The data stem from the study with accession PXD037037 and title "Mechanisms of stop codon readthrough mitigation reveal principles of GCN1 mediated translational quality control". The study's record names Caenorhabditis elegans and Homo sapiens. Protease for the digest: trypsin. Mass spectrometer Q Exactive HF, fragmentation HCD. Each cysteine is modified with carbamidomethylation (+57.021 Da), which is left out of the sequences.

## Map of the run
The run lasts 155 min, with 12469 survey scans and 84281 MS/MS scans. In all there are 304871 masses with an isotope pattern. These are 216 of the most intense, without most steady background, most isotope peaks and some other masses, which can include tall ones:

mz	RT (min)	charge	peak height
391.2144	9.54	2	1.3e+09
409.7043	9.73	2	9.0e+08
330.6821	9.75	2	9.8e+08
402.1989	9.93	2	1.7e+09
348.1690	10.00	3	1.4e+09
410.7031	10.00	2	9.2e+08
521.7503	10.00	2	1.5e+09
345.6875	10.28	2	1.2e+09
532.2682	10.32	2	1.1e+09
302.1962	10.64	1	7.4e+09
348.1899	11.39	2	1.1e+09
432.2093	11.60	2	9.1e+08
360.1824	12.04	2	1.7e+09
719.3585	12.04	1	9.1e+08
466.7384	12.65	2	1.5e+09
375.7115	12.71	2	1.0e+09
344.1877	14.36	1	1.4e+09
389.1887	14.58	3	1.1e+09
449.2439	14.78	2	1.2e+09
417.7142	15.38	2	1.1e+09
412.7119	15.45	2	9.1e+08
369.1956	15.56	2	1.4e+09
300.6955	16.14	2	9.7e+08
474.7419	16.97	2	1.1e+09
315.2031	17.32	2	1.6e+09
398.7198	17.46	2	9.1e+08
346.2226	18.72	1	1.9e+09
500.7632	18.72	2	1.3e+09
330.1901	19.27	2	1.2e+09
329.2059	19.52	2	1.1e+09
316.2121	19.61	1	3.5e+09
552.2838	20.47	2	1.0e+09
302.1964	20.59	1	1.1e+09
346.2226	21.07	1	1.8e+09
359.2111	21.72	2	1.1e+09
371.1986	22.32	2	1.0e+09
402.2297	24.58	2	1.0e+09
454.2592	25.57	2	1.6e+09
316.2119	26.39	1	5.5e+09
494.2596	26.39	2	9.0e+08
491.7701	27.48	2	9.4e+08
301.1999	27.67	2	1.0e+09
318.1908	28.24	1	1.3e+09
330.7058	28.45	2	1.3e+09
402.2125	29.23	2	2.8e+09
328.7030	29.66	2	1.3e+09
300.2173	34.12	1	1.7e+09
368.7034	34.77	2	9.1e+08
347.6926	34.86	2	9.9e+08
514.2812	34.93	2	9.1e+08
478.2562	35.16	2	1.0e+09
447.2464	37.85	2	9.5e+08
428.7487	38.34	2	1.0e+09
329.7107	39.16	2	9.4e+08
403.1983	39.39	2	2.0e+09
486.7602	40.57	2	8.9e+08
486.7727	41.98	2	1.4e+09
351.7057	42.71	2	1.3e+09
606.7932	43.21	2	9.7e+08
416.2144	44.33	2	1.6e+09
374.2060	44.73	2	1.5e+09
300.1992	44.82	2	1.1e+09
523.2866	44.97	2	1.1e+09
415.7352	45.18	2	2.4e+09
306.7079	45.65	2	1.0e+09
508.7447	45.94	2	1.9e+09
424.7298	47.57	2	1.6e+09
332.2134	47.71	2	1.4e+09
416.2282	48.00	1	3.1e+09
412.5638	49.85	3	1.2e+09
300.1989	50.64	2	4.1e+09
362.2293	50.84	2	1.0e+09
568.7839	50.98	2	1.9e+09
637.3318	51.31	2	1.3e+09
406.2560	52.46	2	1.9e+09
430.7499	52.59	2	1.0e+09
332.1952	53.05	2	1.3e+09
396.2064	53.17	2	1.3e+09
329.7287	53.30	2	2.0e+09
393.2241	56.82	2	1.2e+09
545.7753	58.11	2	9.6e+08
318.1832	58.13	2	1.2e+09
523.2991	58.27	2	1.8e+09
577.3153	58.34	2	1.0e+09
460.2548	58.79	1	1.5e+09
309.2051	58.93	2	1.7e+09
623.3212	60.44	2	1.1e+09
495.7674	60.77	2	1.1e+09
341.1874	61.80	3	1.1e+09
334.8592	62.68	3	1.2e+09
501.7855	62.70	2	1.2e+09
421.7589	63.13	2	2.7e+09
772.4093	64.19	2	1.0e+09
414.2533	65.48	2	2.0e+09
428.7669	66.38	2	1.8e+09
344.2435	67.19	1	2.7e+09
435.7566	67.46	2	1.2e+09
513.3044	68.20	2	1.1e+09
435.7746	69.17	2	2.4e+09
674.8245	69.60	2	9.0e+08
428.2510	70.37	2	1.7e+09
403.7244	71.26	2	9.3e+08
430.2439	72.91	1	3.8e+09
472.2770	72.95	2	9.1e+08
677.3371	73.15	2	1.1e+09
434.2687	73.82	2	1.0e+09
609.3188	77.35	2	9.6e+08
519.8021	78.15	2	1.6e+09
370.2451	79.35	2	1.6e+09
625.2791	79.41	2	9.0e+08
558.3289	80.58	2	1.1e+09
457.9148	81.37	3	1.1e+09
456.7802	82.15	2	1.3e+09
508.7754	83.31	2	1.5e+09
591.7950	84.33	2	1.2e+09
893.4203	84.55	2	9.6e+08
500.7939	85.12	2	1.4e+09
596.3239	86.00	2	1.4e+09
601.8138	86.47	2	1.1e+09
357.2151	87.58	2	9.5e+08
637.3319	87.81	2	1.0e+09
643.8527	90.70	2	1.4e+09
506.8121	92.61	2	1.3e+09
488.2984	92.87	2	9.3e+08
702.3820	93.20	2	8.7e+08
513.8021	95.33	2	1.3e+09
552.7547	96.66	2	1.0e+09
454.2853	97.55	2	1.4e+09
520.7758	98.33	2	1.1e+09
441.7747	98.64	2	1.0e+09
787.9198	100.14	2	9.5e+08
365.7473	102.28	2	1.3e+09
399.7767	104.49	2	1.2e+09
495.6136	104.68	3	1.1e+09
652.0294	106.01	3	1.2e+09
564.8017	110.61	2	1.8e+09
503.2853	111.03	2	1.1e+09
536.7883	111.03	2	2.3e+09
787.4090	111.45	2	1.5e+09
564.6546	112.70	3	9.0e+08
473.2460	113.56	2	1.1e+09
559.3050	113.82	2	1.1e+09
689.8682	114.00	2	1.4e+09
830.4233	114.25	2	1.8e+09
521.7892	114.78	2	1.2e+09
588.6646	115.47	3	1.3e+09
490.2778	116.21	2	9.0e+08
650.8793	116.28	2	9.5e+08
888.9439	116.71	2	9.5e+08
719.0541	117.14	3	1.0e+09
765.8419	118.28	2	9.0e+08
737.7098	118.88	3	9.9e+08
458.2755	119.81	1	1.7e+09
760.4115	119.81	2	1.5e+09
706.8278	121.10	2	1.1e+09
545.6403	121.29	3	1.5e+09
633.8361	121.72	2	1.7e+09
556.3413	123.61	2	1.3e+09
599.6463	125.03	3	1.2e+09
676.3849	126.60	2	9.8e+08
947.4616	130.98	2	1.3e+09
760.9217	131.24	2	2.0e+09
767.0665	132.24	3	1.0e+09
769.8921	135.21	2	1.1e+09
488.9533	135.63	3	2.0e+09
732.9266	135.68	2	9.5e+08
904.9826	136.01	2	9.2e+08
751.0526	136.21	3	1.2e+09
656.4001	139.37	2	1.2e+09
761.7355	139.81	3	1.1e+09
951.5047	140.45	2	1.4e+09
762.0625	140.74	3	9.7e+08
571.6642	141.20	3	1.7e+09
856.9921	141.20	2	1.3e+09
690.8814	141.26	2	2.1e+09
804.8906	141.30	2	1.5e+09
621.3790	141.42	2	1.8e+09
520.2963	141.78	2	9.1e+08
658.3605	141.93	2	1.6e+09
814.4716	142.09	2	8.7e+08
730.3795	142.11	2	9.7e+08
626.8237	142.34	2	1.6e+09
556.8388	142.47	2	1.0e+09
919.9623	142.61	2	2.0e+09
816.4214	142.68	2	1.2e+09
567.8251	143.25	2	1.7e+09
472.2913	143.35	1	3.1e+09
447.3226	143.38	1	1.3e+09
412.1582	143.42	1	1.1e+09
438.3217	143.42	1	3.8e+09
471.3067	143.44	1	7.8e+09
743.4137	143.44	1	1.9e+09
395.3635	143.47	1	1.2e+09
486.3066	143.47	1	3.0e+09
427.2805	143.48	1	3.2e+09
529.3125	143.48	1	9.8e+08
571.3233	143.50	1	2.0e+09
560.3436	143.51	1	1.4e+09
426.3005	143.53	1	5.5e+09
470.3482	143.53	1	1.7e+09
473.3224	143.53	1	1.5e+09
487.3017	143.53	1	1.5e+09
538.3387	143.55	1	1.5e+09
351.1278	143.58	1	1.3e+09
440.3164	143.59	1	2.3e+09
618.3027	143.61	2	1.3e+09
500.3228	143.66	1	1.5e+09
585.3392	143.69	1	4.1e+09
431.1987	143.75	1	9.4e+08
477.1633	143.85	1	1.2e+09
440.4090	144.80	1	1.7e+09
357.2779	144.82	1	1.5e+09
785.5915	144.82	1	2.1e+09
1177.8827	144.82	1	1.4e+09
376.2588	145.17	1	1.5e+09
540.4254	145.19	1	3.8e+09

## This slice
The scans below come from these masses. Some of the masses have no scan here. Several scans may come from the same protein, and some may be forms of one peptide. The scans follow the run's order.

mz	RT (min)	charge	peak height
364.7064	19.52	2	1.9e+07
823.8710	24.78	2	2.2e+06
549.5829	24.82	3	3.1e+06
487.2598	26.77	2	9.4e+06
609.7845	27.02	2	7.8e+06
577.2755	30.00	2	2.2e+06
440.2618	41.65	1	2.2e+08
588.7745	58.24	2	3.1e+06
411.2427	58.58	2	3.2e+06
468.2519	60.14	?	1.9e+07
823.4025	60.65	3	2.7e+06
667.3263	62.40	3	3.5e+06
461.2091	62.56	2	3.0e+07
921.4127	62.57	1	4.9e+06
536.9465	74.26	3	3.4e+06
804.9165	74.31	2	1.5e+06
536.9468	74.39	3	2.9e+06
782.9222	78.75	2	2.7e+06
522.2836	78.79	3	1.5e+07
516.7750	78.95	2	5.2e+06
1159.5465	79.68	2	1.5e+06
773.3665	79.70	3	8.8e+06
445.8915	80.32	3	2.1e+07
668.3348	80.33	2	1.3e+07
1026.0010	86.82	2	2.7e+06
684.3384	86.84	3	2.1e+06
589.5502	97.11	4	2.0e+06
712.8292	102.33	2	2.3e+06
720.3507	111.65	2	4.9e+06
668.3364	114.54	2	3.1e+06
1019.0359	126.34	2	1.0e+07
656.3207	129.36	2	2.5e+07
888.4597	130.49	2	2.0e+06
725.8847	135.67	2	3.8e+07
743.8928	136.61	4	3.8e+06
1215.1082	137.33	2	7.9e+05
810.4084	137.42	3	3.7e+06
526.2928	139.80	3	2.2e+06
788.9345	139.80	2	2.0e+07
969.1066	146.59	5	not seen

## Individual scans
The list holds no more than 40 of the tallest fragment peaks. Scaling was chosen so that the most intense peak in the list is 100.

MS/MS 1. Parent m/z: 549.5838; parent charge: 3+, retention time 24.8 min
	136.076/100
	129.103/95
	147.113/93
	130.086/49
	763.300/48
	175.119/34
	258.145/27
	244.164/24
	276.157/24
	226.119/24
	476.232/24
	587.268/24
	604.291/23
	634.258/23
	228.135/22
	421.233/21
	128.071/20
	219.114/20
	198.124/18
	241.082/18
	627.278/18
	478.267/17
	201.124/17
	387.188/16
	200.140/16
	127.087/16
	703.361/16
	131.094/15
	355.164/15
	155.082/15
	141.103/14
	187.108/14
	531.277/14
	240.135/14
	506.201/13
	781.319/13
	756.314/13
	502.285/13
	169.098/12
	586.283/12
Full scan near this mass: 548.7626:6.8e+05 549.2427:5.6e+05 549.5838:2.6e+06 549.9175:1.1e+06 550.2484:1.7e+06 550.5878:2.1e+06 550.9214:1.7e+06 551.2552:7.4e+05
Annotation: 147.113 [y1 +K], 276.157 [y2 +E], 476.232 [y4 +AE], 604.291 [y5 +Q], 703.361 [y6 +V], 781.319 [b6], 129.103 [y1-H2O], 130.086 [y1-NH3], 258.145 [y2-H2O], 387.188 [y3-H2O], 586.283 [y5-H2O], 587.268 [y5-NH3], 241.082 [b2-H2O], 506.201 [b4-H2O], 634.258 [b5-H2O], 763.300 [b6-H2O], 200.140 [internal-VQ-CO], 228.135 [internal-VQ], 136.076 [immonium Y]
Call: EEQHQEYVQAEEK - secure, 99%
Protein: SnoaL-like domain-containing protein (CELE_Y48E1C.4, Q8I0Z3)

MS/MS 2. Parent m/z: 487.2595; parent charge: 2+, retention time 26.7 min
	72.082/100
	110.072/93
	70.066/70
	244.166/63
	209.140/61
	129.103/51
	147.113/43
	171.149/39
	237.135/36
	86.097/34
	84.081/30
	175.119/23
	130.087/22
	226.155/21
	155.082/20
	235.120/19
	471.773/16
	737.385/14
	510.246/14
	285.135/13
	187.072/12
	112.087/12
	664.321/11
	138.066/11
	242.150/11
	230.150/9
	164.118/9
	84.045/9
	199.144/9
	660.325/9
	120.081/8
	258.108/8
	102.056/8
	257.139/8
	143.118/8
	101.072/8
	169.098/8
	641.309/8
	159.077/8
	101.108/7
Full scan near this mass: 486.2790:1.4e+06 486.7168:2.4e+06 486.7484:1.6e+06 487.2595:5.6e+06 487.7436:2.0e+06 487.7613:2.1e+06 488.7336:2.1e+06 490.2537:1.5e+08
Annotation: 147.113 [y1 +K], 244.166 [y2 +P], 737.385 [y7], 237.135 [b2 +HV], 129.103 [y1-H2O], 130.087 [y1-NH3], 226.155 [y2-H2O], 641.309 [b6-H2O], 209.140 [a2], 159.077 [internal-SA], 169.098 [internal-AP], 70.066 [immonium P], 72.082 [immonium V], 84.081 [immonium K-NH3], 101.108 [immonium K], 110.072 [immonium H], 120.081 [immonium F]
Call: HVSTFSAPK - probable, 90%
Protein: Eukaryotic translation initiation factor 2A (eif-2A, Q19052)

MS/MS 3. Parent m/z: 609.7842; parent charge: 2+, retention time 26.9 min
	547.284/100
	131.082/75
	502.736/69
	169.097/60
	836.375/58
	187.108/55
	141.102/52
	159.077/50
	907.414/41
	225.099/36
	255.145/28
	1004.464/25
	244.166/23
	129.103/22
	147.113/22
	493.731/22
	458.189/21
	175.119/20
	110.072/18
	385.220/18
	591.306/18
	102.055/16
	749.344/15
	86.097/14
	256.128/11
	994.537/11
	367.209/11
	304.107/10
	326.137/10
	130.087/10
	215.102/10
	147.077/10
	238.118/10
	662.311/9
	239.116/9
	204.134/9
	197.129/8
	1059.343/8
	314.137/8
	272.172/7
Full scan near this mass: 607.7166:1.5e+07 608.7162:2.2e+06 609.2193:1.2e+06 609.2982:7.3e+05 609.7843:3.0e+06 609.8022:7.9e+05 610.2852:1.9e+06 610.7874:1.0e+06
Annotation: 175.119 [y1 +R], 547.284 [y5], 662.311 [y6 +D], 749.344 [y7 +S], 836.375 [y8 +S], 907.414 [y9 +A], 1004.464 [y10 +P], 502.736 [y10^2], 215.102 [b2 +DV], 493.731 [y10-H2O^2], 187.108 [a2], 131.082 [internal-AS-CO], 141.102 [internal-PA-CO], 159.077 [internal-AS], 169.097 [internal-PA], 197.129 [internal-VP], 238.118 [internal-PAS-H2O], 256.128 [internal-PAS], 314.137 [internal-DPT], 458.189 [internal-PASSD]
Call: DVPASSDPTSSR - secure, 99%
Protein: Anion exchange protein (abts-1, B3WFV9)

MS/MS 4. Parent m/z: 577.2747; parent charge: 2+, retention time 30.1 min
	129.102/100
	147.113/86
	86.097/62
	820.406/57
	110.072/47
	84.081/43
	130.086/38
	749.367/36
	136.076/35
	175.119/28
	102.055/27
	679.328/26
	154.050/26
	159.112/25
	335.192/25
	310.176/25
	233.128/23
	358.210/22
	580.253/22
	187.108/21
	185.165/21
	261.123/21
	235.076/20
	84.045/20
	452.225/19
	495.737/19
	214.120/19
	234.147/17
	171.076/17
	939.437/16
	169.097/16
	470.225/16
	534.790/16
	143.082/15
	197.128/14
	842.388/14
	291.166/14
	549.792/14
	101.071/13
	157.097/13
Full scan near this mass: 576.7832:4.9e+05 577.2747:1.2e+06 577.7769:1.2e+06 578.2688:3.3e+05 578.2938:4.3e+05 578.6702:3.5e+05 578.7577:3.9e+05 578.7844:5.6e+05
Annotation: 147.113 [y1 +K], 234.147 [y2 +S], 335.192 [y3 +T], 749.367 [y7], 820.406 [y8 +A], 187.108 [b2 +VS], 129.102 [y1-H2O], 130.086 [y1-NH3], 169.097 [b2-H2O], 159.112 [a2], 84.045 [immonium E-H2O], 84.081 [immonium K-NH3], 86.097 [immonium L/I], 102.055 [immonium E]
Call: VSM[Oxidation]AGDELTSK - secure, 99%
Protein: AAA domain-containing protein (CELE_F45D11.14, Q9N5T2)

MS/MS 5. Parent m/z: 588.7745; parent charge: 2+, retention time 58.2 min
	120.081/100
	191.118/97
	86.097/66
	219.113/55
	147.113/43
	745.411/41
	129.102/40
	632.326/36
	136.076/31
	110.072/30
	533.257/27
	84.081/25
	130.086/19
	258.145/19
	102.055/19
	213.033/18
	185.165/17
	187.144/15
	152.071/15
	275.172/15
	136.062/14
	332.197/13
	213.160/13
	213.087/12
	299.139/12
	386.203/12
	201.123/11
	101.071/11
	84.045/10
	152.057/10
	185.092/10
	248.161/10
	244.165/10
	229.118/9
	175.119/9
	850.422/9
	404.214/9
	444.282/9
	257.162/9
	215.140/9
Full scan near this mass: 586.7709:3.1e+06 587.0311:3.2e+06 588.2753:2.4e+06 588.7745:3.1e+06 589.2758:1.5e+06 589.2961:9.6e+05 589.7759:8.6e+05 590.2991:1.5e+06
Annotation: 147.113 [y1 +K], 275.172 [y2 +Q], 404.214 [y3 +E], 533.257 [y4 +E], 258.145 [b2 +KE], 386.203 [b3 +Q], 129.102 [y1-H2O], 130.086 [y1-NH3], 257.162 [y2-H2O], 84.045 [immonium E-H2O], 84.081 [immonium K-NH3], 101.071 [immonium Q], 102.055 [immonium E]
Call: KEQEEEEQK - probable, 95%
Protein: Apoptotic chromatin condensation inducer in the nucleus (ACIN1, Q9UKV3, Homo sapiens) (or a close relative)

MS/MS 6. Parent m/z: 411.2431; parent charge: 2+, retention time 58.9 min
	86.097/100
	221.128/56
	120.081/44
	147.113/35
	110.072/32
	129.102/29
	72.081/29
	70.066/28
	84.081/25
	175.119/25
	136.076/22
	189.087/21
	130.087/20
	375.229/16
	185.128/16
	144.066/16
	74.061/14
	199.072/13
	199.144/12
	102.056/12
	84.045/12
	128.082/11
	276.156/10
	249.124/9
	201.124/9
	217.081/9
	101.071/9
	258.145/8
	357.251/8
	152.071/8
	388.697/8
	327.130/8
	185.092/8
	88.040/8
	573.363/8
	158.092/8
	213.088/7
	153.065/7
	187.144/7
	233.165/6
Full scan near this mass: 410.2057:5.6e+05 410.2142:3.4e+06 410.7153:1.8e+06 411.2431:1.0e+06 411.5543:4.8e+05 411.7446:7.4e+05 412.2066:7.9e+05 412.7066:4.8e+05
Annotation: 147.113 [y1 +K], 276.156 [y2 +E], 375.229 [y3 +V], 573.363 [y5 +VV], 249.124 [b2 +TF], 129.102 [y1-H2O], 130.087 [y1-NH3], 258.145 [y2-H2O], 74.061 [a1], 221.128 [a2], 72.081 [immonium V], 84.045 [immonium E-H2O], 84.081 [immonium K-NH3], 102.056 [immonium E], 120.081 [immonium F]
Call: TFVVVEK - probable, 90%
Protein: Protein transport protein Sec24C (sec-24.1, Q19371)

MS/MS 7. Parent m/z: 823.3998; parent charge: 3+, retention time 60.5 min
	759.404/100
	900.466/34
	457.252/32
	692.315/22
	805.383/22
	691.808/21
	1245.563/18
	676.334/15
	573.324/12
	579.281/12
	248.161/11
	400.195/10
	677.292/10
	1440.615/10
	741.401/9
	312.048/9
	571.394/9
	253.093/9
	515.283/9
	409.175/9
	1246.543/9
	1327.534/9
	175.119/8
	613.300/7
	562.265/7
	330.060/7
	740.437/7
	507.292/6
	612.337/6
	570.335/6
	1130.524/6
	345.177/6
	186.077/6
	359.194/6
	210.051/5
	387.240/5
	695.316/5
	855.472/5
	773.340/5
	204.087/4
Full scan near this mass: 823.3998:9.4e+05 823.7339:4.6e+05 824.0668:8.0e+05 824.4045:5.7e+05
Annotation: 248.161 [y2 +TK], 573.324 [y5 +PVE], 900.466 [y8 +PTE], 1327.534 [b13], 1440.615 [b14 +L], 359.194 [y3-H2O]
Call: GTTEGGDHLSNEELKPTEPVETK - uncertain, 60%; or something unlisted - uncertain, 40%
Protein: ADP-ribosylation factor GTPase-activating protein 1 (CELE_K02B12.7, P90904), if the peptide is right

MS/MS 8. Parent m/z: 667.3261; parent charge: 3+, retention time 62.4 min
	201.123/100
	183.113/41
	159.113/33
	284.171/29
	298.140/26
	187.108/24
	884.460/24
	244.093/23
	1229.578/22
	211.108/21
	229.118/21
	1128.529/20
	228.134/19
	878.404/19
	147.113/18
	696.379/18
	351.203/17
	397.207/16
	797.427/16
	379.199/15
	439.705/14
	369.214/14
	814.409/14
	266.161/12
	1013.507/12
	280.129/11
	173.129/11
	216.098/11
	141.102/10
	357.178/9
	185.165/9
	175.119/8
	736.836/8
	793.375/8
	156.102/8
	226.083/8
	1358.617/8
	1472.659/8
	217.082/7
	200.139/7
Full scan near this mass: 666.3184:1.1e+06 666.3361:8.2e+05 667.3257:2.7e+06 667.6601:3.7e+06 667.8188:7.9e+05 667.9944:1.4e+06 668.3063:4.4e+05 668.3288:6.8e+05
Annotation: 147.113 [y1 +K], 284.171 [y2 +H], 696.379 [y6], 797.427 [y7 +T], 884.460 [y8 +S], 1013.507 [y9 +E], 1128.529 [y10 +D], 1229.578 [y11 +T], 1358.617 [y12 +E], 1472.659 [y13 +N], 736.836 [y13^2], 793.375 [y14^2 +I], 229.118 [b2 +EV], 266.161 [y2-H2O], 211.108 [b2-H2O], 298.140 [b3-H2O], 397.207 [b4-H2O], 201.123 [a2], 159.113 [internal-VS-CO], 187.108 [internal-VS], 200.139 [internal-IN-CO], 216.098 [internal-NE-CO], 217.082 [internal-TD], 226.083 [internal-NE-H2O], 228.134 [internal-IN], 244.093 [internal-NE], 357.178 [internal-INE]
Call: EVSVINETDESTGNQIHK - secure, 99%
Protein: ATP synthase mitochondrial F1 complex assembly factor 2 (CELE_Y116A8C.27, Q9U2U3)

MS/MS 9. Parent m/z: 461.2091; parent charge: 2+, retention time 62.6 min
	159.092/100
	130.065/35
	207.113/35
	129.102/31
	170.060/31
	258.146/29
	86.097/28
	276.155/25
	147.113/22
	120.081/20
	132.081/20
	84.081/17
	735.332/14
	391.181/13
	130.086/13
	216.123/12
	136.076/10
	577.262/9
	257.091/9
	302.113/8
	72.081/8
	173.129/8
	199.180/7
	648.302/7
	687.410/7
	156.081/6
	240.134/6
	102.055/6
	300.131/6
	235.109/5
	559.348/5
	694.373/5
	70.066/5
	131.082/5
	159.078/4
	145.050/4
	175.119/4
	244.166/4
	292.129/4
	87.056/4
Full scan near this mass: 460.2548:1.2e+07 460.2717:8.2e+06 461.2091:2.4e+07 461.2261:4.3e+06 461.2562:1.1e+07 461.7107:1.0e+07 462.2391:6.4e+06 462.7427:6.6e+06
Annotation: 147.113 [y1 +K], 276.155 [y2 +E], 391.181 [y3 +D], 577.262 [y4 +W], 648.302 [y5 +A], 735.332 [y6 +S], 129.102 [y1-H2O], 130.086 [y1-NH3], 258.146 [y2-H2O], 84.081 [immonium K-NH3], 102.055 [immonium E], 159.092 [immonium W]
Call: WSAWDEK - secure, 99%
Protein: Acyl-CoA-binding protein homolog 1 (acbp-1, O01805)

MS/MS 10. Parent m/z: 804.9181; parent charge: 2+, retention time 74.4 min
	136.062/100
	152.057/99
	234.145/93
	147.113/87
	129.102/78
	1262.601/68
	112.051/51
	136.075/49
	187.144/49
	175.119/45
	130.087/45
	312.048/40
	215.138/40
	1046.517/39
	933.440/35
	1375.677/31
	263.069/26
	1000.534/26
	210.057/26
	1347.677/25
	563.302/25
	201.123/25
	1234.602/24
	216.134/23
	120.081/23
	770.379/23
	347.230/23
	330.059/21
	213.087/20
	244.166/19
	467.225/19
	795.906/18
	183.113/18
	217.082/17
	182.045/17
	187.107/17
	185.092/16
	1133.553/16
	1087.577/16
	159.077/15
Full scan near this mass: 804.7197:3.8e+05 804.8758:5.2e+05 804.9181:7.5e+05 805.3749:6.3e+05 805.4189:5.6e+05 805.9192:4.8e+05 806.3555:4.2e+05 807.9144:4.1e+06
Annotation: 147.113 [y1 +K], 234.145 [y2 +S], 347.230 [y3 +L], 563.302 [y5 +SE], 770.379 [b6], 933.440 [b7 +Y], 467.225 [b7^2], 1046.517 [b8 +L], 1133.553 [b9 +S], 1262.601 [b10 +E], 1375.677 [b11 +L], 129.102 [y1-H2O], 130.087 [y1-NH3], 216.134 [y2-H2O], 1234.602 [a10], 795.906 [precursor-H2O^2], 183.113 [internal-LS-H2O], 201.123 [internal-LS], 217.082 [internal-SE], 136.075 [immonium Y]
Call: IQRENEYLSELSK - secure, 98%
Protein: Eukaryotic translation initiation factor 2A (eif-2A, Q19052)

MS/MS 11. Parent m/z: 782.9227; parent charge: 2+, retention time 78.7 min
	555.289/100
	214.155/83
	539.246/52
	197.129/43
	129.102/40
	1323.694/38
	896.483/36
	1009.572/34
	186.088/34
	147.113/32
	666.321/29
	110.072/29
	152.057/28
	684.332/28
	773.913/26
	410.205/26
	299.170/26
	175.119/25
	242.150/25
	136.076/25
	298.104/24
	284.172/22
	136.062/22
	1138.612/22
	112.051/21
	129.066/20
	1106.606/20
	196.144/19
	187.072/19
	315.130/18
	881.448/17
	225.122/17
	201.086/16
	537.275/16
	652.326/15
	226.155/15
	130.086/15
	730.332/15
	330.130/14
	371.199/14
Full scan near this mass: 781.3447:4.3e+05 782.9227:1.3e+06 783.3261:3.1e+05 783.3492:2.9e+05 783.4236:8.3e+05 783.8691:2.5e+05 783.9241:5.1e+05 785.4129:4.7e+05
Annotation: 147.113 [y1 +K], 284.172 [y2 +H], 555.289 [y5 +PSS], 684.332 [y6 +E], 896.483 [y8 +LV], 1009.572 [y9 +L], 1138.612 [y10 +E], 1323.694 [y12 +GQ], 242.150 [b2 +QI], 299.170 [b3 +G], 129.102 [y1-H2O], 130.086 [y1-NH3], 537.275 [y5-H2O], 666.321 [y6-H2O], 225.122 [b2-NH3], 410.205 [b4-NH3], 539.246 [b5-NH3], 652.326 [b6-NH3], 214.155 [a2], 773.913 [precursor-H2O^2], 186.088 [internal-GQ], 315.130 [internal-GQE], 110.072 [immonium H]
Call: QIGQELLVEPSSHK - secure, 99%
Protein: Anion exchange protein (abts-1, B3WFV9)

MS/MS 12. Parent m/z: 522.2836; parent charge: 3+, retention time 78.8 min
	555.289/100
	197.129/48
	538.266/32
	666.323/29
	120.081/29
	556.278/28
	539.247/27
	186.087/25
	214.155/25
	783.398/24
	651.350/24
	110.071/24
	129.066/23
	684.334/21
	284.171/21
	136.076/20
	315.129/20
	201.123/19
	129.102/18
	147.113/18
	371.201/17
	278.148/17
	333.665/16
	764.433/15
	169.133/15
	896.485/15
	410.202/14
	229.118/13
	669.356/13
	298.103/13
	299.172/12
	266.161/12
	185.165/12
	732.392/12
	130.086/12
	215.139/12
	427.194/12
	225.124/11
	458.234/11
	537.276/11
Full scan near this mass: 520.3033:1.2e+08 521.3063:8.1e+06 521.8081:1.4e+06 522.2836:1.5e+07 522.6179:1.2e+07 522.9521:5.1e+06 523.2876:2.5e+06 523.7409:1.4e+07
The same neutral mass as scan 11, in a different charge state and at about the same time. Shared peaks include that scan's b3, y1, y2, y5, y6 and y8.
Annotation: 147.113 [y1 +K], 284.171 [y2 +H], 371.201 [y3 +S], 458.234 [y4 +S], 555.289 [y5 +P], 278.148 [y5^2], 684.334 [y6 +E], 783.398 [y7 +V], 896.485 [y8 +L], 299.172 [b3 +QIG], 556.278 [b5 +QE], 669.356 [b6 +L], 129.102 [y1-H2O], 130.086 [y1-NH3], 266.161 [y2-H2O], 537.276 [y5-H2O], 666.323 [y6-H2O], 333.665 [y6-H2O^2], 225.124 [b2-NH3], 410.202 [b4-NH3], 538.266 [b5-H2O], 539.247 [b5-NH3], 651.350 [b6-H2O], 764.433 [b7-H2O], 214.155 [a2], 186.087 [internal-GQ], 201.123 [internal-VE-CO], 229.118 [internal-VE], 315.129 [internal-GQE], 110.071 [immonium H]
Call: QIGQELLVEPSSHK - secure, 99%
Protein: Anion exchange protein (abts-1, B3WFV9)

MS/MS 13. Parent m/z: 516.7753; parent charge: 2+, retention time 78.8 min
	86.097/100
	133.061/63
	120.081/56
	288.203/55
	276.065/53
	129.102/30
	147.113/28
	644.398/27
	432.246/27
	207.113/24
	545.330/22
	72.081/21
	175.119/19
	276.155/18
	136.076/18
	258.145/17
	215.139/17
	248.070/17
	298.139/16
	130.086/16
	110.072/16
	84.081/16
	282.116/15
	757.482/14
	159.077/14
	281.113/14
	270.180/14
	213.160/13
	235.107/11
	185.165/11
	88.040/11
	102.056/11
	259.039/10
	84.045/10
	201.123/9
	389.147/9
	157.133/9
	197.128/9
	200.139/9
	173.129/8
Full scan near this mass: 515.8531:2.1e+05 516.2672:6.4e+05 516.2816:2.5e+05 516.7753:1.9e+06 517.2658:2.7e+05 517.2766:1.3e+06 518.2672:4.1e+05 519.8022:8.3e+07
Annotation: 147.113 [y1 +K], 276.155 [y2 +E], 432.246 [y4 +GV], 545.330 [y5 +I], 644.398 [y6 +V], 757.482 [y7 +I], 276.065 [b2 +DC], 389.147 [b3 +I], 129.102 [y1-H2O], 130.086 [y1-NH3], 258.145 [y2-H2O], 88.040 [a1], 248.070 [a2], 185.165 [internal-IV-CO], 213.160 [internal-IV], 270.180 [internal-VIG], 72.081 [immonium V], 84.045 [immonium E-H2O], 84.081 [immonium K-NH3], 86.097 [immonium L/I], 102.056 [immonium E]
Call: DCIVIGVEK - secure, 99%
Protein: Proteasome subunit alpha type-7 (pas-4, Q95005)

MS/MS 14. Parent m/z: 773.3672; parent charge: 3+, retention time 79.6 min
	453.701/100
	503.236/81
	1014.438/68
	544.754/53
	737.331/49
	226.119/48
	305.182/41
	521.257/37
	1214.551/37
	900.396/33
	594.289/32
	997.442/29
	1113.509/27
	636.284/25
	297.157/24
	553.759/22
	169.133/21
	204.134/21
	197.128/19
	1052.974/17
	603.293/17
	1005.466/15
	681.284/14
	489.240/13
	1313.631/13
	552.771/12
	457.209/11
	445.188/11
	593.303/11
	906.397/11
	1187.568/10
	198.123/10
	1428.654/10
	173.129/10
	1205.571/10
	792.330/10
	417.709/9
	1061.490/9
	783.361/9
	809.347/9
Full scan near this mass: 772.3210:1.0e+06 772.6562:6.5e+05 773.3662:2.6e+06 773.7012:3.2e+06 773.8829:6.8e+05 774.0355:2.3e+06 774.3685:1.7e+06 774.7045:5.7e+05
Annotation: 204.134 [y2 +GK], 305.182 [y3 +T], 521.257 [y5 +SE], 636.284 [y6 +D], 737.331 [y7 +T], 900.396 [y8 +Y], 1014.438 [y9 +N], 1113.509 [y10 +V], 1214.551 [y11 +T], 1313.631 [y12 +V], 1428.654 [y13 +D], 783.361 [y14^2 +H], 1061.490 [y19^2], 197.128 [b2 +VP], 1005.466 [b9], 503.236 [b9^2], 552.771 [b10^2 +V], 1205.571 [b11 +T], 603.293 [b11^2], 1052.974 [y19-NH3^2], 1187.568 [b11-H2O], 594.289 [b11-H2O^2], 169.133 [a2], 198.123 [internal-PQ-CO], 226.119 [internal-PQ], 297.157 [internal-PQA]
Call: VPQAIEDHDVTVNYTDSETGK - secure, 99%
Protein: Translocon-associated protein subunit beta (CELE_K08F4.3, Q21352)

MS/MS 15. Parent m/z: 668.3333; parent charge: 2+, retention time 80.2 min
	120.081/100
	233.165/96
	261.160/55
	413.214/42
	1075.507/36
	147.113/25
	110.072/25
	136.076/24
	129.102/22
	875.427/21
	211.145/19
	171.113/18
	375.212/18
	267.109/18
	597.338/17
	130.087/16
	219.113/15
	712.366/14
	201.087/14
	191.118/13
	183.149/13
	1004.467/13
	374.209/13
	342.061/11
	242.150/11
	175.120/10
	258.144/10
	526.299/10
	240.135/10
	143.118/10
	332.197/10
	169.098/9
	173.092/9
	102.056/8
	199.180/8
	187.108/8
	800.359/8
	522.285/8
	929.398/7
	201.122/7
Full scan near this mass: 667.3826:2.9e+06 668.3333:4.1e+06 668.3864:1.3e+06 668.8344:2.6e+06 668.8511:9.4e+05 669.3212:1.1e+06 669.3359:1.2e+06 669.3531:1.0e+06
Annotation: 147.113 [y1 +K], 413.214 [y3 +HE], 526.299 [y4 +L], 597.338 [y5 +A], 712.366 [y6 +D], 875.427 [y7 +Y], 1004.467 [y8 +E], 1075.507 [y9 +A], 261.160 [b2 +LF], 332.197 [b3 +A], 129.102 [y1-H2O], 130.087 [y1-NH3], 258.144 [y2-H2O], 233.165 [a2], 173.092 [internal-AE-CO], 191.118 [internal-FA-CO], 201.087 [internal-AE], 219.113 [internal-FA], 267.109 [internal-HE], 102.056 [immonium E], 110.072 [immonium H], 120.081 [immonium F], 136.076 [immonium Y]
Call: LFAEYDALHEK - secure, 99%
Protein: AAA domain-containing protein (CELE_F45D11.14, Q9N5T2)

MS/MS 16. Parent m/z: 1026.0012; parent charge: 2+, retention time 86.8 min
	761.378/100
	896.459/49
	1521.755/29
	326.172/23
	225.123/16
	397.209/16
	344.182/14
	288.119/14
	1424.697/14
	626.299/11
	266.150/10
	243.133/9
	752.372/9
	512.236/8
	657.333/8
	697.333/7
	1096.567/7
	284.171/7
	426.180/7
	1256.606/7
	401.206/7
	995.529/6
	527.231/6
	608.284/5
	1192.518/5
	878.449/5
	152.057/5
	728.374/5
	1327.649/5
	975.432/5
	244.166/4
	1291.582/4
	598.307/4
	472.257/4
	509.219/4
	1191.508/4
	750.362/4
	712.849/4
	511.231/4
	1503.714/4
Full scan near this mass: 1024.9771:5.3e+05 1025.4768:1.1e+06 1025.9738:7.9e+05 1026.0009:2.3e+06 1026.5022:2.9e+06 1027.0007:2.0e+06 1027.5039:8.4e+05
Annotation: 284.171 [y2 +HK], 472.257 [y4 +ST], 657.333 [y7 +GGA], 728.374 [y8 +A], 896.459 [y10 +PA], 995.529 [y11 +V], 1096.567 [y12 +T], 1256.606 [y13 +C], 1327.649 [y14 +A], 1424.697 [y15 +P], 712.849 [y15^2], 1521.755 [y16 +P], 761.378 [y16^2], 243.133 [b2 +[Acetyl]-SL], 344.182 [b3 +T], 878.449 [y10-H2O], 1503.714 [y16-H2O], 752.372 [y16-H2O^2], 225.123 [b2-H2O], 326.172 [b3-H2O], 397.209 [b4-H2O], 512.236 [b5-H2O], 266.150 [internal-PPA], 288.119 [internal-TAD], 401.206 [internal-LTAD], 426.180 [internal-PPAC], 527.231 [internal-PPACT], 626.299 [internal-PPACTV]
Call: [Acetyl]-SLTADPPACTVPAAGGASTHK - secure, 99%
Protein: MSP domain-containing protein (msd-2, G5EEJ7)

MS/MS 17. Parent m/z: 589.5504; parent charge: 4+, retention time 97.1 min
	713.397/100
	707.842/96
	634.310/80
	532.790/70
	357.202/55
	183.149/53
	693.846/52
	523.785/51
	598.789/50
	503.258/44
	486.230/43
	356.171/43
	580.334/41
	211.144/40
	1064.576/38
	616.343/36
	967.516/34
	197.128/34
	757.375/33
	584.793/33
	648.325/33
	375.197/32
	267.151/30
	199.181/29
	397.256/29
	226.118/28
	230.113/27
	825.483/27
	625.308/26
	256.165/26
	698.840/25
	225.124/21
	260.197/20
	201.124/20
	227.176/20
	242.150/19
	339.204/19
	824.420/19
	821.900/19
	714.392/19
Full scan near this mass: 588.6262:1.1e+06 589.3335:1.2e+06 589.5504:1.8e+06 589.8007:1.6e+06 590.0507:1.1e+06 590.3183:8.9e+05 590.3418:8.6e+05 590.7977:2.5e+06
Annotation: 375.197 [y3 +NNK], 503.258 [y4 +Q], 616.343 [y5 +L], 713.397 [y6 +P], 357.202 [y6^2], 356.171 [b3 +FAH], 634.310 [b11^2], 707.842 [b12^2 +F], 757.375 [b13^2 +V], 821.900 [b14^2 +E], 486.230 [y4-NH3], 824.420 [y7-H2O], 625.308 [b11-H2O^2], 698.840 [b12-H2O^2], 183.149 [internal-PL-CO], 211.144 [internal-PL], 242.150 [internal-LQ], 339.204 [internal-PLQ]
Call: FAHGEEELRPTFVEPLQNNK - probable, 90%
Protein: CCCH-type zinc finger protein oma-1 (oma-1, G5EC86)

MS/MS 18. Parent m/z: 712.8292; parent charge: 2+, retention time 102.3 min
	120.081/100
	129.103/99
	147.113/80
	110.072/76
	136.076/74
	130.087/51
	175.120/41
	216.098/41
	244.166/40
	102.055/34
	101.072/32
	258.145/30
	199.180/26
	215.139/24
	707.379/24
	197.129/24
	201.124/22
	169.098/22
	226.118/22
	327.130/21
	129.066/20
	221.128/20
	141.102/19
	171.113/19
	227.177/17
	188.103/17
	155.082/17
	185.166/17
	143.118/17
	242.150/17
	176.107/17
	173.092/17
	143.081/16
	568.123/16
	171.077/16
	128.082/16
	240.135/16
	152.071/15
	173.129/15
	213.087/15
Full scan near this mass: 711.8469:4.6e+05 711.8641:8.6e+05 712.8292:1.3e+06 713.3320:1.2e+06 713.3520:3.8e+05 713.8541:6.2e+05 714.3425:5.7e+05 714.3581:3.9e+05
Annotation: 147.113 [y1 +K], 707.379 [y6], 216.098 [b2 +NT], 129.103 [y1-H2O], 130.087 [y1-NH3], 188.103 [a2], 120.081 [immonium F]
Call: NTNCDIANDFLK - probable, 90%
Protein: Apoptosis-linked gene 2-interacting protein X 1 (alx-1, P34552)

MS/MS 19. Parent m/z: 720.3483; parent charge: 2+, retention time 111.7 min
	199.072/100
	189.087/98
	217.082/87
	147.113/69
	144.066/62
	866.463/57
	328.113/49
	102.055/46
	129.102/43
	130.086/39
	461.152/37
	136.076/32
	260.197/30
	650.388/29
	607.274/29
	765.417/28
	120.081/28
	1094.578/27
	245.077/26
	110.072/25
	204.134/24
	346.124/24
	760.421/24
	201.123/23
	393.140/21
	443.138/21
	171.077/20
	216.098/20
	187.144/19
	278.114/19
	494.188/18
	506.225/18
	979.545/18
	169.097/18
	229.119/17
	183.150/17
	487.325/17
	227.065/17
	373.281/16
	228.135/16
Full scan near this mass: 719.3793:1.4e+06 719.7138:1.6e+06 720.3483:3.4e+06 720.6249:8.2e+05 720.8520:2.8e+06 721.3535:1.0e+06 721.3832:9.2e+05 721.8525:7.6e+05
Annotation: 147.113 [y1 +K], 260.197 [y2 +I], 373.281 [y3 +L], 487.325 [y4 +N], 650.388 [y5 +Y], 765.417 [y6 +D], 866.463 [y7 +T], 979.545 [y8 +L], 1094.578 [y9 +D], 217.082 [b2 +DT], 346.124 [b3 +E], 461.152 [b4 +D], 129.102 [y1-H2O], 130.086 [y1-NH3], 199.072 [b2-H2O], 328.113 [b3-H2O], 443.138 [b4-H2O], 189.087 [a2], 201.123 [internal-DL-CO], 227.065 [internal-ED-H2O], 228.135 [internal-NL], 229.119 [internal-DL], 245.077 [internal-ED], 278.114 [internal-YN], 393.140 [internal-DYN], 494.188 [internal-TDYN], 506.225 [internal-DYNL], 102.055 [immonium E], 136.076 [immonium Y]
Call: DTEDLTDYNLIK - secure, 99%
Protein: Cytochrome c oxidase assembly protein COX16 homolog, mitochondrial (cox-16, A0A1N7SYS3)

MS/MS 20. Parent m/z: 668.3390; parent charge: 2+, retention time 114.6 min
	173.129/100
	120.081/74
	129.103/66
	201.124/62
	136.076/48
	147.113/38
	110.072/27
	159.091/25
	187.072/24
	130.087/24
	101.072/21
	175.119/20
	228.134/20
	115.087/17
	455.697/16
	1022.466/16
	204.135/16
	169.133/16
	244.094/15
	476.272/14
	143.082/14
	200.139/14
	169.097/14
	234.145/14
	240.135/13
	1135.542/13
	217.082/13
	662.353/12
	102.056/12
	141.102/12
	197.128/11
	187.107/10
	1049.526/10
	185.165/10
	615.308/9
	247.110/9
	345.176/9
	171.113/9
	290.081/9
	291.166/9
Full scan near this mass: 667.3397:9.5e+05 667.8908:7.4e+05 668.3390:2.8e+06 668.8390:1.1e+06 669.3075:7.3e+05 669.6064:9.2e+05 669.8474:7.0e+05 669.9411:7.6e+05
Annotation: 147.113 [y1 +K], 234.145 [y2 +S], 476.272 [y4 +LE], 662.353 [y5 +W], 1022.466 [y8 +CQ[Deamidated]A], 1135.542 [y9 +I], 201.124 [b2 +TV], 129.103 [y1-H2O], 130.087 [y1-NH3], 345.176 [y3-H2O], 173.129 [a2], 102.056 [immonium E], 159.091 [immonium W]
Call: TVICQ[Deamidated]AWLESK - secure, 98%
Protein: CCCH-type zinc finger protein oma-1 (oma-1, G5EC86) (or a close relative)

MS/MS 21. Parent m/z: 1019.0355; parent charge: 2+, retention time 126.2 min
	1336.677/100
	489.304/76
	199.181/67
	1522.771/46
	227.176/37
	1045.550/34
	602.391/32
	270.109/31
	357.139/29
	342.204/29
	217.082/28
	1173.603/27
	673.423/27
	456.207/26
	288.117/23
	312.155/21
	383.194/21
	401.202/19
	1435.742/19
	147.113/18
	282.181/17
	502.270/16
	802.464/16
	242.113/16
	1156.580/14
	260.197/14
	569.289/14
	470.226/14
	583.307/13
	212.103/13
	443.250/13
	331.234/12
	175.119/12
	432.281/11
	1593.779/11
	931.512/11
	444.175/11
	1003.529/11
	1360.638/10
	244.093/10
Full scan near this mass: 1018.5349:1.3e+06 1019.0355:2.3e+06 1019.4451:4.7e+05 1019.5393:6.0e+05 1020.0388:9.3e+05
Annotation: -
Call: unknown

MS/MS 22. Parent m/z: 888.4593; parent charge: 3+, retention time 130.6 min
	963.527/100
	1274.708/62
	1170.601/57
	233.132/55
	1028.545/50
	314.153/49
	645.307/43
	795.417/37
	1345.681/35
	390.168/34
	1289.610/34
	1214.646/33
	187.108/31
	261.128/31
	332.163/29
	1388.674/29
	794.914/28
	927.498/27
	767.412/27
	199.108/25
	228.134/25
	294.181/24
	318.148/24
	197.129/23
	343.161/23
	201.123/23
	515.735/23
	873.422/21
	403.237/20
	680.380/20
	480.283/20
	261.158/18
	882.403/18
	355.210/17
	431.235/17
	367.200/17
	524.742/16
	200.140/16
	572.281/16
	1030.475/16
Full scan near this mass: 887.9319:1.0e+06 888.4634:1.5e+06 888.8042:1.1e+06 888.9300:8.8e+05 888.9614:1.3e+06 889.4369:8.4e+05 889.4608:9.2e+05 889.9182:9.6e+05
Annotation: 355.210 [y3 +HAK], 680.380 [y6 +PLD], 767.412 [y7 +S], 963.527 [y9 +PV], 1274.708 [y12 +PTL], 524.742 [b9^2], 1289.610 [b12 +LAG], 645.307 [b12^2], 1388.674 [b13 +V], 200.140 [y2-H2O], 1030.475 [b9-H2O], 515.735 [b9-H2O^2], 572.281 [b10-H2O^2], 201.123 [a2], 228.134 [internal-AGV]
Call: IDEHHLESSLAGVPTLPVSPLDHAK isolated at M+1 - probable, 90%
Protein: CCCH-type zinc finger protein oma-1 (oma-1, G5EC86)

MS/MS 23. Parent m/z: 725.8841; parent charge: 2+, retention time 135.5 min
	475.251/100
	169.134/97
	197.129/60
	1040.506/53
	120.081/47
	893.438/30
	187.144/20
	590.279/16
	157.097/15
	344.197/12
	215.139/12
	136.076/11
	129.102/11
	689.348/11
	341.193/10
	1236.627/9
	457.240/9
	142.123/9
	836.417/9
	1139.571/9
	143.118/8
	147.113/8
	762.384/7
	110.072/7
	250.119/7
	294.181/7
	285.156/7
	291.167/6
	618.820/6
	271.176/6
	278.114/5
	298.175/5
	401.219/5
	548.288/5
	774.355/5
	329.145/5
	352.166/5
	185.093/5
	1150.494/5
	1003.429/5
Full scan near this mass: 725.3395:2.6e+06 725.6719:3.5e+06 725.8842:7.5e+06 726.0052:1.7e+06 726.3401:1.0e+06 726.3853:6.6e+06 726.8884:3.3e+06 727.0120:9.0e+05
Annotation: 147.113 [y1 +K], 291.167 [y3 +GS], 475.251 [y5 +PS], 590.279 [y6 +D], 689.348 [y7 +V], 836.417 [y8 +F], 893.438 [y9 +G], 1040.506 [y10 +F], 1139.571 [y11 +V], 1236.627 [y12 +P], 618.820 [y12^2], 215.139 [b2 +IT], 129.102 [y1-H2O], 457.240 [y5-H2O], 197.129 [b2-H2O], 294.181 [b3-H2O], 187.144 [a2], 157.097 [internal-PS-CO], 185.093 [internal-PS], 298.175 [internal-TPV], 329.145 [internal-PSGS], 344.197 [internal-PVF], 352.166 [internal-FGF], 401.219 [internal-PVFG], 548.288 [internal-PVFGF], 120.081 [immonium F]
Call: ITPVFGFVDPSGSK - secure, 99%
Protein: MSP domain-containing protein (msd-2, G5EEJ7)

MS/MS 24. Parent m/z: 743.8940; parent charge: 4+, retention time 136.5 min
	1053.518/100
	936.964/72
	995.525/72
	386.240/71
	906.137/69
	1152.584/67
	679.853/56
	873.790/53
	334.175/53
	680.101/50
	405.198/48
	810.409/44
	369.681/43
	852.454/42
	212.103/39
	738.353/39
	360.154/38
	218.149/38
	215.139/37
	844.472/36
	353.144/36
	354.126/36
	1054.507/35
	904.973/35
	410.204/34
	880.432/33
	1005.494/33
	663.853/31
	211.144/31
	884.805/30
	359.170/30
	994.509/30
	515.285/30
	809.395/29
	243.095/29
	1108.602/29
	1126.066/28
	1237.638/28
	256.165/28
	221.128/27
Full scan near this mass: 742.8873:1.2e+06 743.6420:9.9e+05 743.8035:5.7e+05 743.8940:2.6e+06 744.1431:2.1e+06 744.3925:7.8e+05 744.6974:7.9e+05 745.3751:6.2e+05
Annotation: 218.149 [y2 +AK], 386.240 [y4 +PA], 515.285 [y5 +E], 936.964 [y17^2], 1005.494 [y18^2 +H], 1126.066 [y20^2 +IQ], 873.790 [y24^3], 906.137 [y25^3 +P], 679.853 [y25^4], 256.165 [b3 +IAA], 810.409 [y8-H2O], 1152.584 [y21-H2O^2], 680.101 [y25^4 isotope]
Call: IAAPPLSAIQHPLEM[Oxidation]FARPSTPDEPAAK isolated at M+1 - uncertain, 50%; or IAAPPLSAIQHP[Oxidation]LEMFARPSTPDEPAAK isolated at M+1 - outside chance, 20%; or IAAPPLSAIQHPLEMFARP[Oxidation]STPDEPAAK isolated at M+1 - outside chance, 10%; or IAAPPLSAIQHPLEMFARPSTP[Oxidation]DEPAAK isolated at M+1 - outside chance, 5%
The fragments leave the site open.
Protein: CCCH-type zinc finger protein oma-1 (oma-1, G5EC86)

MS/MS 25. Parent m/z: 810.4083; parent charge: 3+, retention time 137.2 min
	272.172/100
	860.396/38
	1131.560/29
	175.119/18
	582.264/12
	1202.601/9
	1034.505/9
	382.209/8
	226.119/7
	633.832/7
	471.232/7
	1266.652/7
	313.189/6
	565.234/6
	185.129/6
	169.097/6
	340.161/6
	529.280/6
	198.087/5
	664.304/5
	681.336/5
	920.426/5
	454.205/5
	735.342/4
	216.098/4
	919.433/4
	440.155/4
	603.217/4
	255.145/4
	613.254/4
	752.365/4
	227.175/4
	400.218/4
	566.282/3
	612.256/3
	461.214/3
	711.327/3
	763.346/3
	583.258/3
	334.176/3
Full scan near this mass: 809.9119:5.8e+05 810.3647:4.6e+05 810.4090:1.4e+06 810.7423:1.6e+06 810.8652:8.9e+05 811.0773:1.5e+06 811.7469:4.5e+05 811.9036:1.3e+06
Annotation: 175.119 [y1 +R], 272.172 [y2 +P], 1034.505 [y8], 1131.560 [y9 +P], 566.282 [y9^2], 1202.601 [y10 +A], 185.129 [b2 +AI], 313.189 [b3 +Q], 400.218 [b4 +S], 255.145 [y2-NH3], 920.426 [y7-NH3], 382.209 [b4-H2O], 529.280 [b5-H2O], 169.097 [internal-AP], 198.087 [internal-QS-H2O], 216.098 [internal-QS], 226.119 [internal-PQ], 340.161 [internal-PQN], 454.205 [internal-PQNN], 582.264 [internal-PQNNQ], 681.336 [internal-PQNNQV], 763.346 [internal-PFQQFD]
Call: AIQSFPQNNQVAPPFQQFDPR - probable, 90%
Protein: CCCH-type zinc finger protein oma-1 (oma-1, G5EC86)

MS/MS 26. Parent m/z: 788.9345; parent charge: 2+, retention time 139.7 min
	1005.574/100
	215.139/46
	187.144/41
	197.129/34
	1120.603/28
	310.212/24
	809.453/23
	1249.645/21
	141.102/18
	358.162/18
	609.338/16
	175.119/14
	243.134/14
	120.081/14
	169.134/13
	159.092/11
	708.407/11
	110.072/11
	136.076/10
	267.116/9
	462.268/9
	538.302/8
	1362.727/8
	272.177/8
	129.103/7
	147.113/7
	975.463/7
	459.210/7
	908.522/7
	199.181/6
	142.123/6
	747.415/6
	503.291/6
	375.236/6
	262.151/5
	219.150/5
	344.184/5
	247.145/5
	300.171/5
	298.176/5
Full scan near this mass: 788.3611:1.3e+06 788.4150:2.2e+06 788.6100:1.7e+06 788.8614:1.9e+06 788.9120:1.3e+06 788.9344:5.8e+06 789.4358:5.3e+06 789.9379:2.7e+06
Annotation: 175.119 [y1 +R], 262.151 [y2 +S], 375.236 [y3 +I], 538.302 [y4 +Y], 609.338 [y5 +A], 708.407 [y6 +V], 809.453 [y7 +T], 908.522 [y8 +V], 1005.574 [y9 +P], 503.291 [y9^2], 1120.603 [y10 +D], 1249.645 [y11 +E], 1362.727 [y12 +L], 215.139 [b2 +LT], 197.129 [b2-H2O], 310.212 [b3-H2O], 187.144 [a2], 243.134 [internal-LE], 298.176 [internal-PVT], 344.184 [internal-TLE], 358.162 [internal-LED], 459.210 [internal-TLED], 136.076 [immonium Y]
Call: LTLEDPVTVAYISR - secure, 99%
Protein: Proteasome subunit alpha type-7 (pas-4, Q95005)

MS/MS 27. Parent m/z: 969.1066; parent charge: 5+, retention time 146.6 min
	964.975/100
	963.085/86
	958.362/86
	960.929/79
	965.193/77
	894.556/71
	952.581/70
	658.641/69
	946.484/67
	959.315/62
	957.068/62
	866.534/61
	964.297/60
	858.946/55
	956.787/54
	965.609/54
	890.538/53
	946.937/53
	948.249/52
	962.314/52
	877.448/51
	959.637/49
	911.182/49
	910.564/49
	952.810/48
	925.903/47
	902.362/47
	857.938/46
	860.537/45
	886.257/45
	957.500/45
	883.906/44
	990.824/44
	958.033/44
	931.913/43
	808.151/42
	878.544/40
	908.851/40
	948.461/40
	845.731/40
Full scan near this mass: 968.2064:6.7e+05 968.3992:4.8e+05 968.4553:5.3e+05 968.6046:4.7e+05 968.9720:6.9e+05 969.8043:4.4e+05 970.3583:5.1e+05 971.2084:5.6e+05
Annotation: -
Call: no reliable match

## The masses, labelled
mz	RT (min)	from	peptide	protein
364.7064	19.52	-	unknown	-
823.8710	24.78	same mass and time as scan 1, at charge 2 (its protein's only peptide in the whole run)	EEQHQEYVQAEEK	SnoaL-like domain-containing protein (Q8I0Z3) (rests on one peptide)
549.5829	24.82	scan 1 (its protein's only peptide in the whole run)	EEQHQEYVQAEEK	SnoaL-like domain-containing protein (Q8I0Z3) (rests on one peptide)
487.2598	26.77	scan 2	HVSTFSAPK	eif-2A
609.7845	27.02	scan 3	DVPASSDPTSSR	abts-1
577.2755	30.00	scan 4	VSM[Oxidation]AGDELTSK	AAA domain-containing protein (Q9N5T2)
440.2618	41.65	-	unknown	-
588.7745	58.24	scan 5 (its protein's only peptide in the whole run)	KEQEEEEQK	ACIN1 (or a close relative) (rests on one peptide)
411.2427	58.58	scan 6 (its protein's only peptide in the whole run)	TFVVVEK	sec-24.1 (rests on one peptide)
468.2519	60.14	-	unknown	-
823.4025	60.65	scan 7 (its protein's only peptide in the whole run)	GTTEGGDHLSNEELKPTEPVETK (uncertain)	ADP-ribosylation factor GTPase-activating protein 1 (P90904), if the peptide is right (rests on one peptide)
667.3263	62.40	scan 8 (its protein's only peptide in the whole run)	EVSVINETDESTGNQIHK	ATP synthase mitochondrial F1 complex assembly factor 2 (Q9U2U3) (rests on one peptide)
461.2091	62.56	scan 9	WSAWDEK	acbp-1
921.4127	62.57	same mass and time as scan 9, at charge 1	WSAWDEK	acbp-1
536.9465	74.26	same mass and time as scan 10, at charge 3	IQRENEYLSELSK	eif-2A
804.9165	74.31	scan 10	IQRENEYLSELSK	eif-2A
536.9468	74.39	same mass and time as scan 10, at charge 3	IQRENEYLSELSK	eif-2A
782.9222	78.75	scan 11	QIGQELLVEPSSHK	abts-1
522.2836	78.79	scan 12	QIGQELLVEPSSHK	abts-1
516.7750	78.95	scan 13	DCIVIGVEK	pas-4
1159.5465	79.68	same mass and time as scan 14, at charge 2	VPQAIEDHDVTVNYTDSETGK	Translocon-associated protein subunit beta (Q21352)
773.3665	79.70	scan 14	VPQAIEDHDVTVNYTDSETGK	Translocon-associated protein subunit beta (Q21352)
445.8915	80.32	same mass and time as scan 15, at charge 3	LFAEYDALHEK	AAA domain-containing protein (Q9N5T2)
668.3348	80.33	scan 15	LFAEYDALHEK	AAA domain-containing protein (Q9N5T2)
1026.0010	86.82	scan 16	[Acetyl]-SLTADPPACTVPAAGGASTHK	msd-2
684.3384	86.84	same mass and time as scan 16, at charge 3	[Acetyl]-SLTADPPACTVPAAGGASTHK	msd-2
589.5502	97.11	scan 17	FAHGEEELRPTFVEPLQNNK	oma-1
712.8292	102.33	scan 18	NTNCDIANDFLK	alx-1
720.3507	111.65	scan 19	DTEDLTDYNLIK	cox-16
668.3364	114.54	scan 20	TVICQ[Deamidated]AWLESK	oma-1 (or a close relative)
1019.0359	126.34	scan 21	unknown	-
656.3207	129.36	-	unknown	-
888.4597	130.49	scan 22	IDEHHLESSLAGVPTLPVSPLDHAK isolated at M+1	oma-1
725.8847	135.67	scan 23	ITPVFGFVDPSGSK	msd-2
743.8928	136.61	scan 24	IAAPPLSAIQHPLEM[Oxidation]FARPSTPDEPAAK isolated at M+1 (site uncertain)	oma-1
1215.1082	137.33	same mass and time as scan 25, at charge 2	AIQSFPQNNQVAPPFQQFDPR	oma-1
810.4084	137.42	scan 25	AIQSFPQNNQVAPPFQQFDPR	oma-1
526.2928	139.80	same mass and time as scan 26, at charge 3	LTLEDPVTVAYISR	pas-4
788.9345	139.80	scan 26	LTLEDPVTVAYISR	pas-4
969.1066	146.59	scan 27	unknown	-

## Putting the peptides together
- Scans 2 and 10: 2 peptides of Eukaryotic translation initiation factor 2A (eif-2A, Q19052). These scans cover residues 124-132 and 555-567 of its 570 residues.
- Scans 3, 11 and 12: 2 peptides of Anion exchange protein (abts-1, B3WFV9). These scans cover residues 458-471 and 1151-1162 of its 1215 residues.
- Scans 4 and 15: 2 peptides of AAA domain-containing protein (CELE_F45D11.14, Q9N5T2). These scans cover residues 25-35 and 252-262 of its 508 residues.
- Scans 13 and 26: 2 peptides of Proteasome subunit alpha type-7 (pas-4, Q95005). These scans cover residues 40-48 and 97-110 of its 253 residues.
- Scans 16 and 23: 2 peptides of MSP domain-containing protein (msd-2, G5EEJ7). These scans cover residues 2-22 and 45-58 of its 109 residues.
- Scans 17, 20, 22, 24 and 25: 5 peptides of CCCH-type zinc finger protein oma-1 (oma-1, G5EC86). These scans cover residues 11-35, 80-100, 115-125, 135-154 and 219-246 of its 407 residues. 1 of the peptides could also come from a close relative.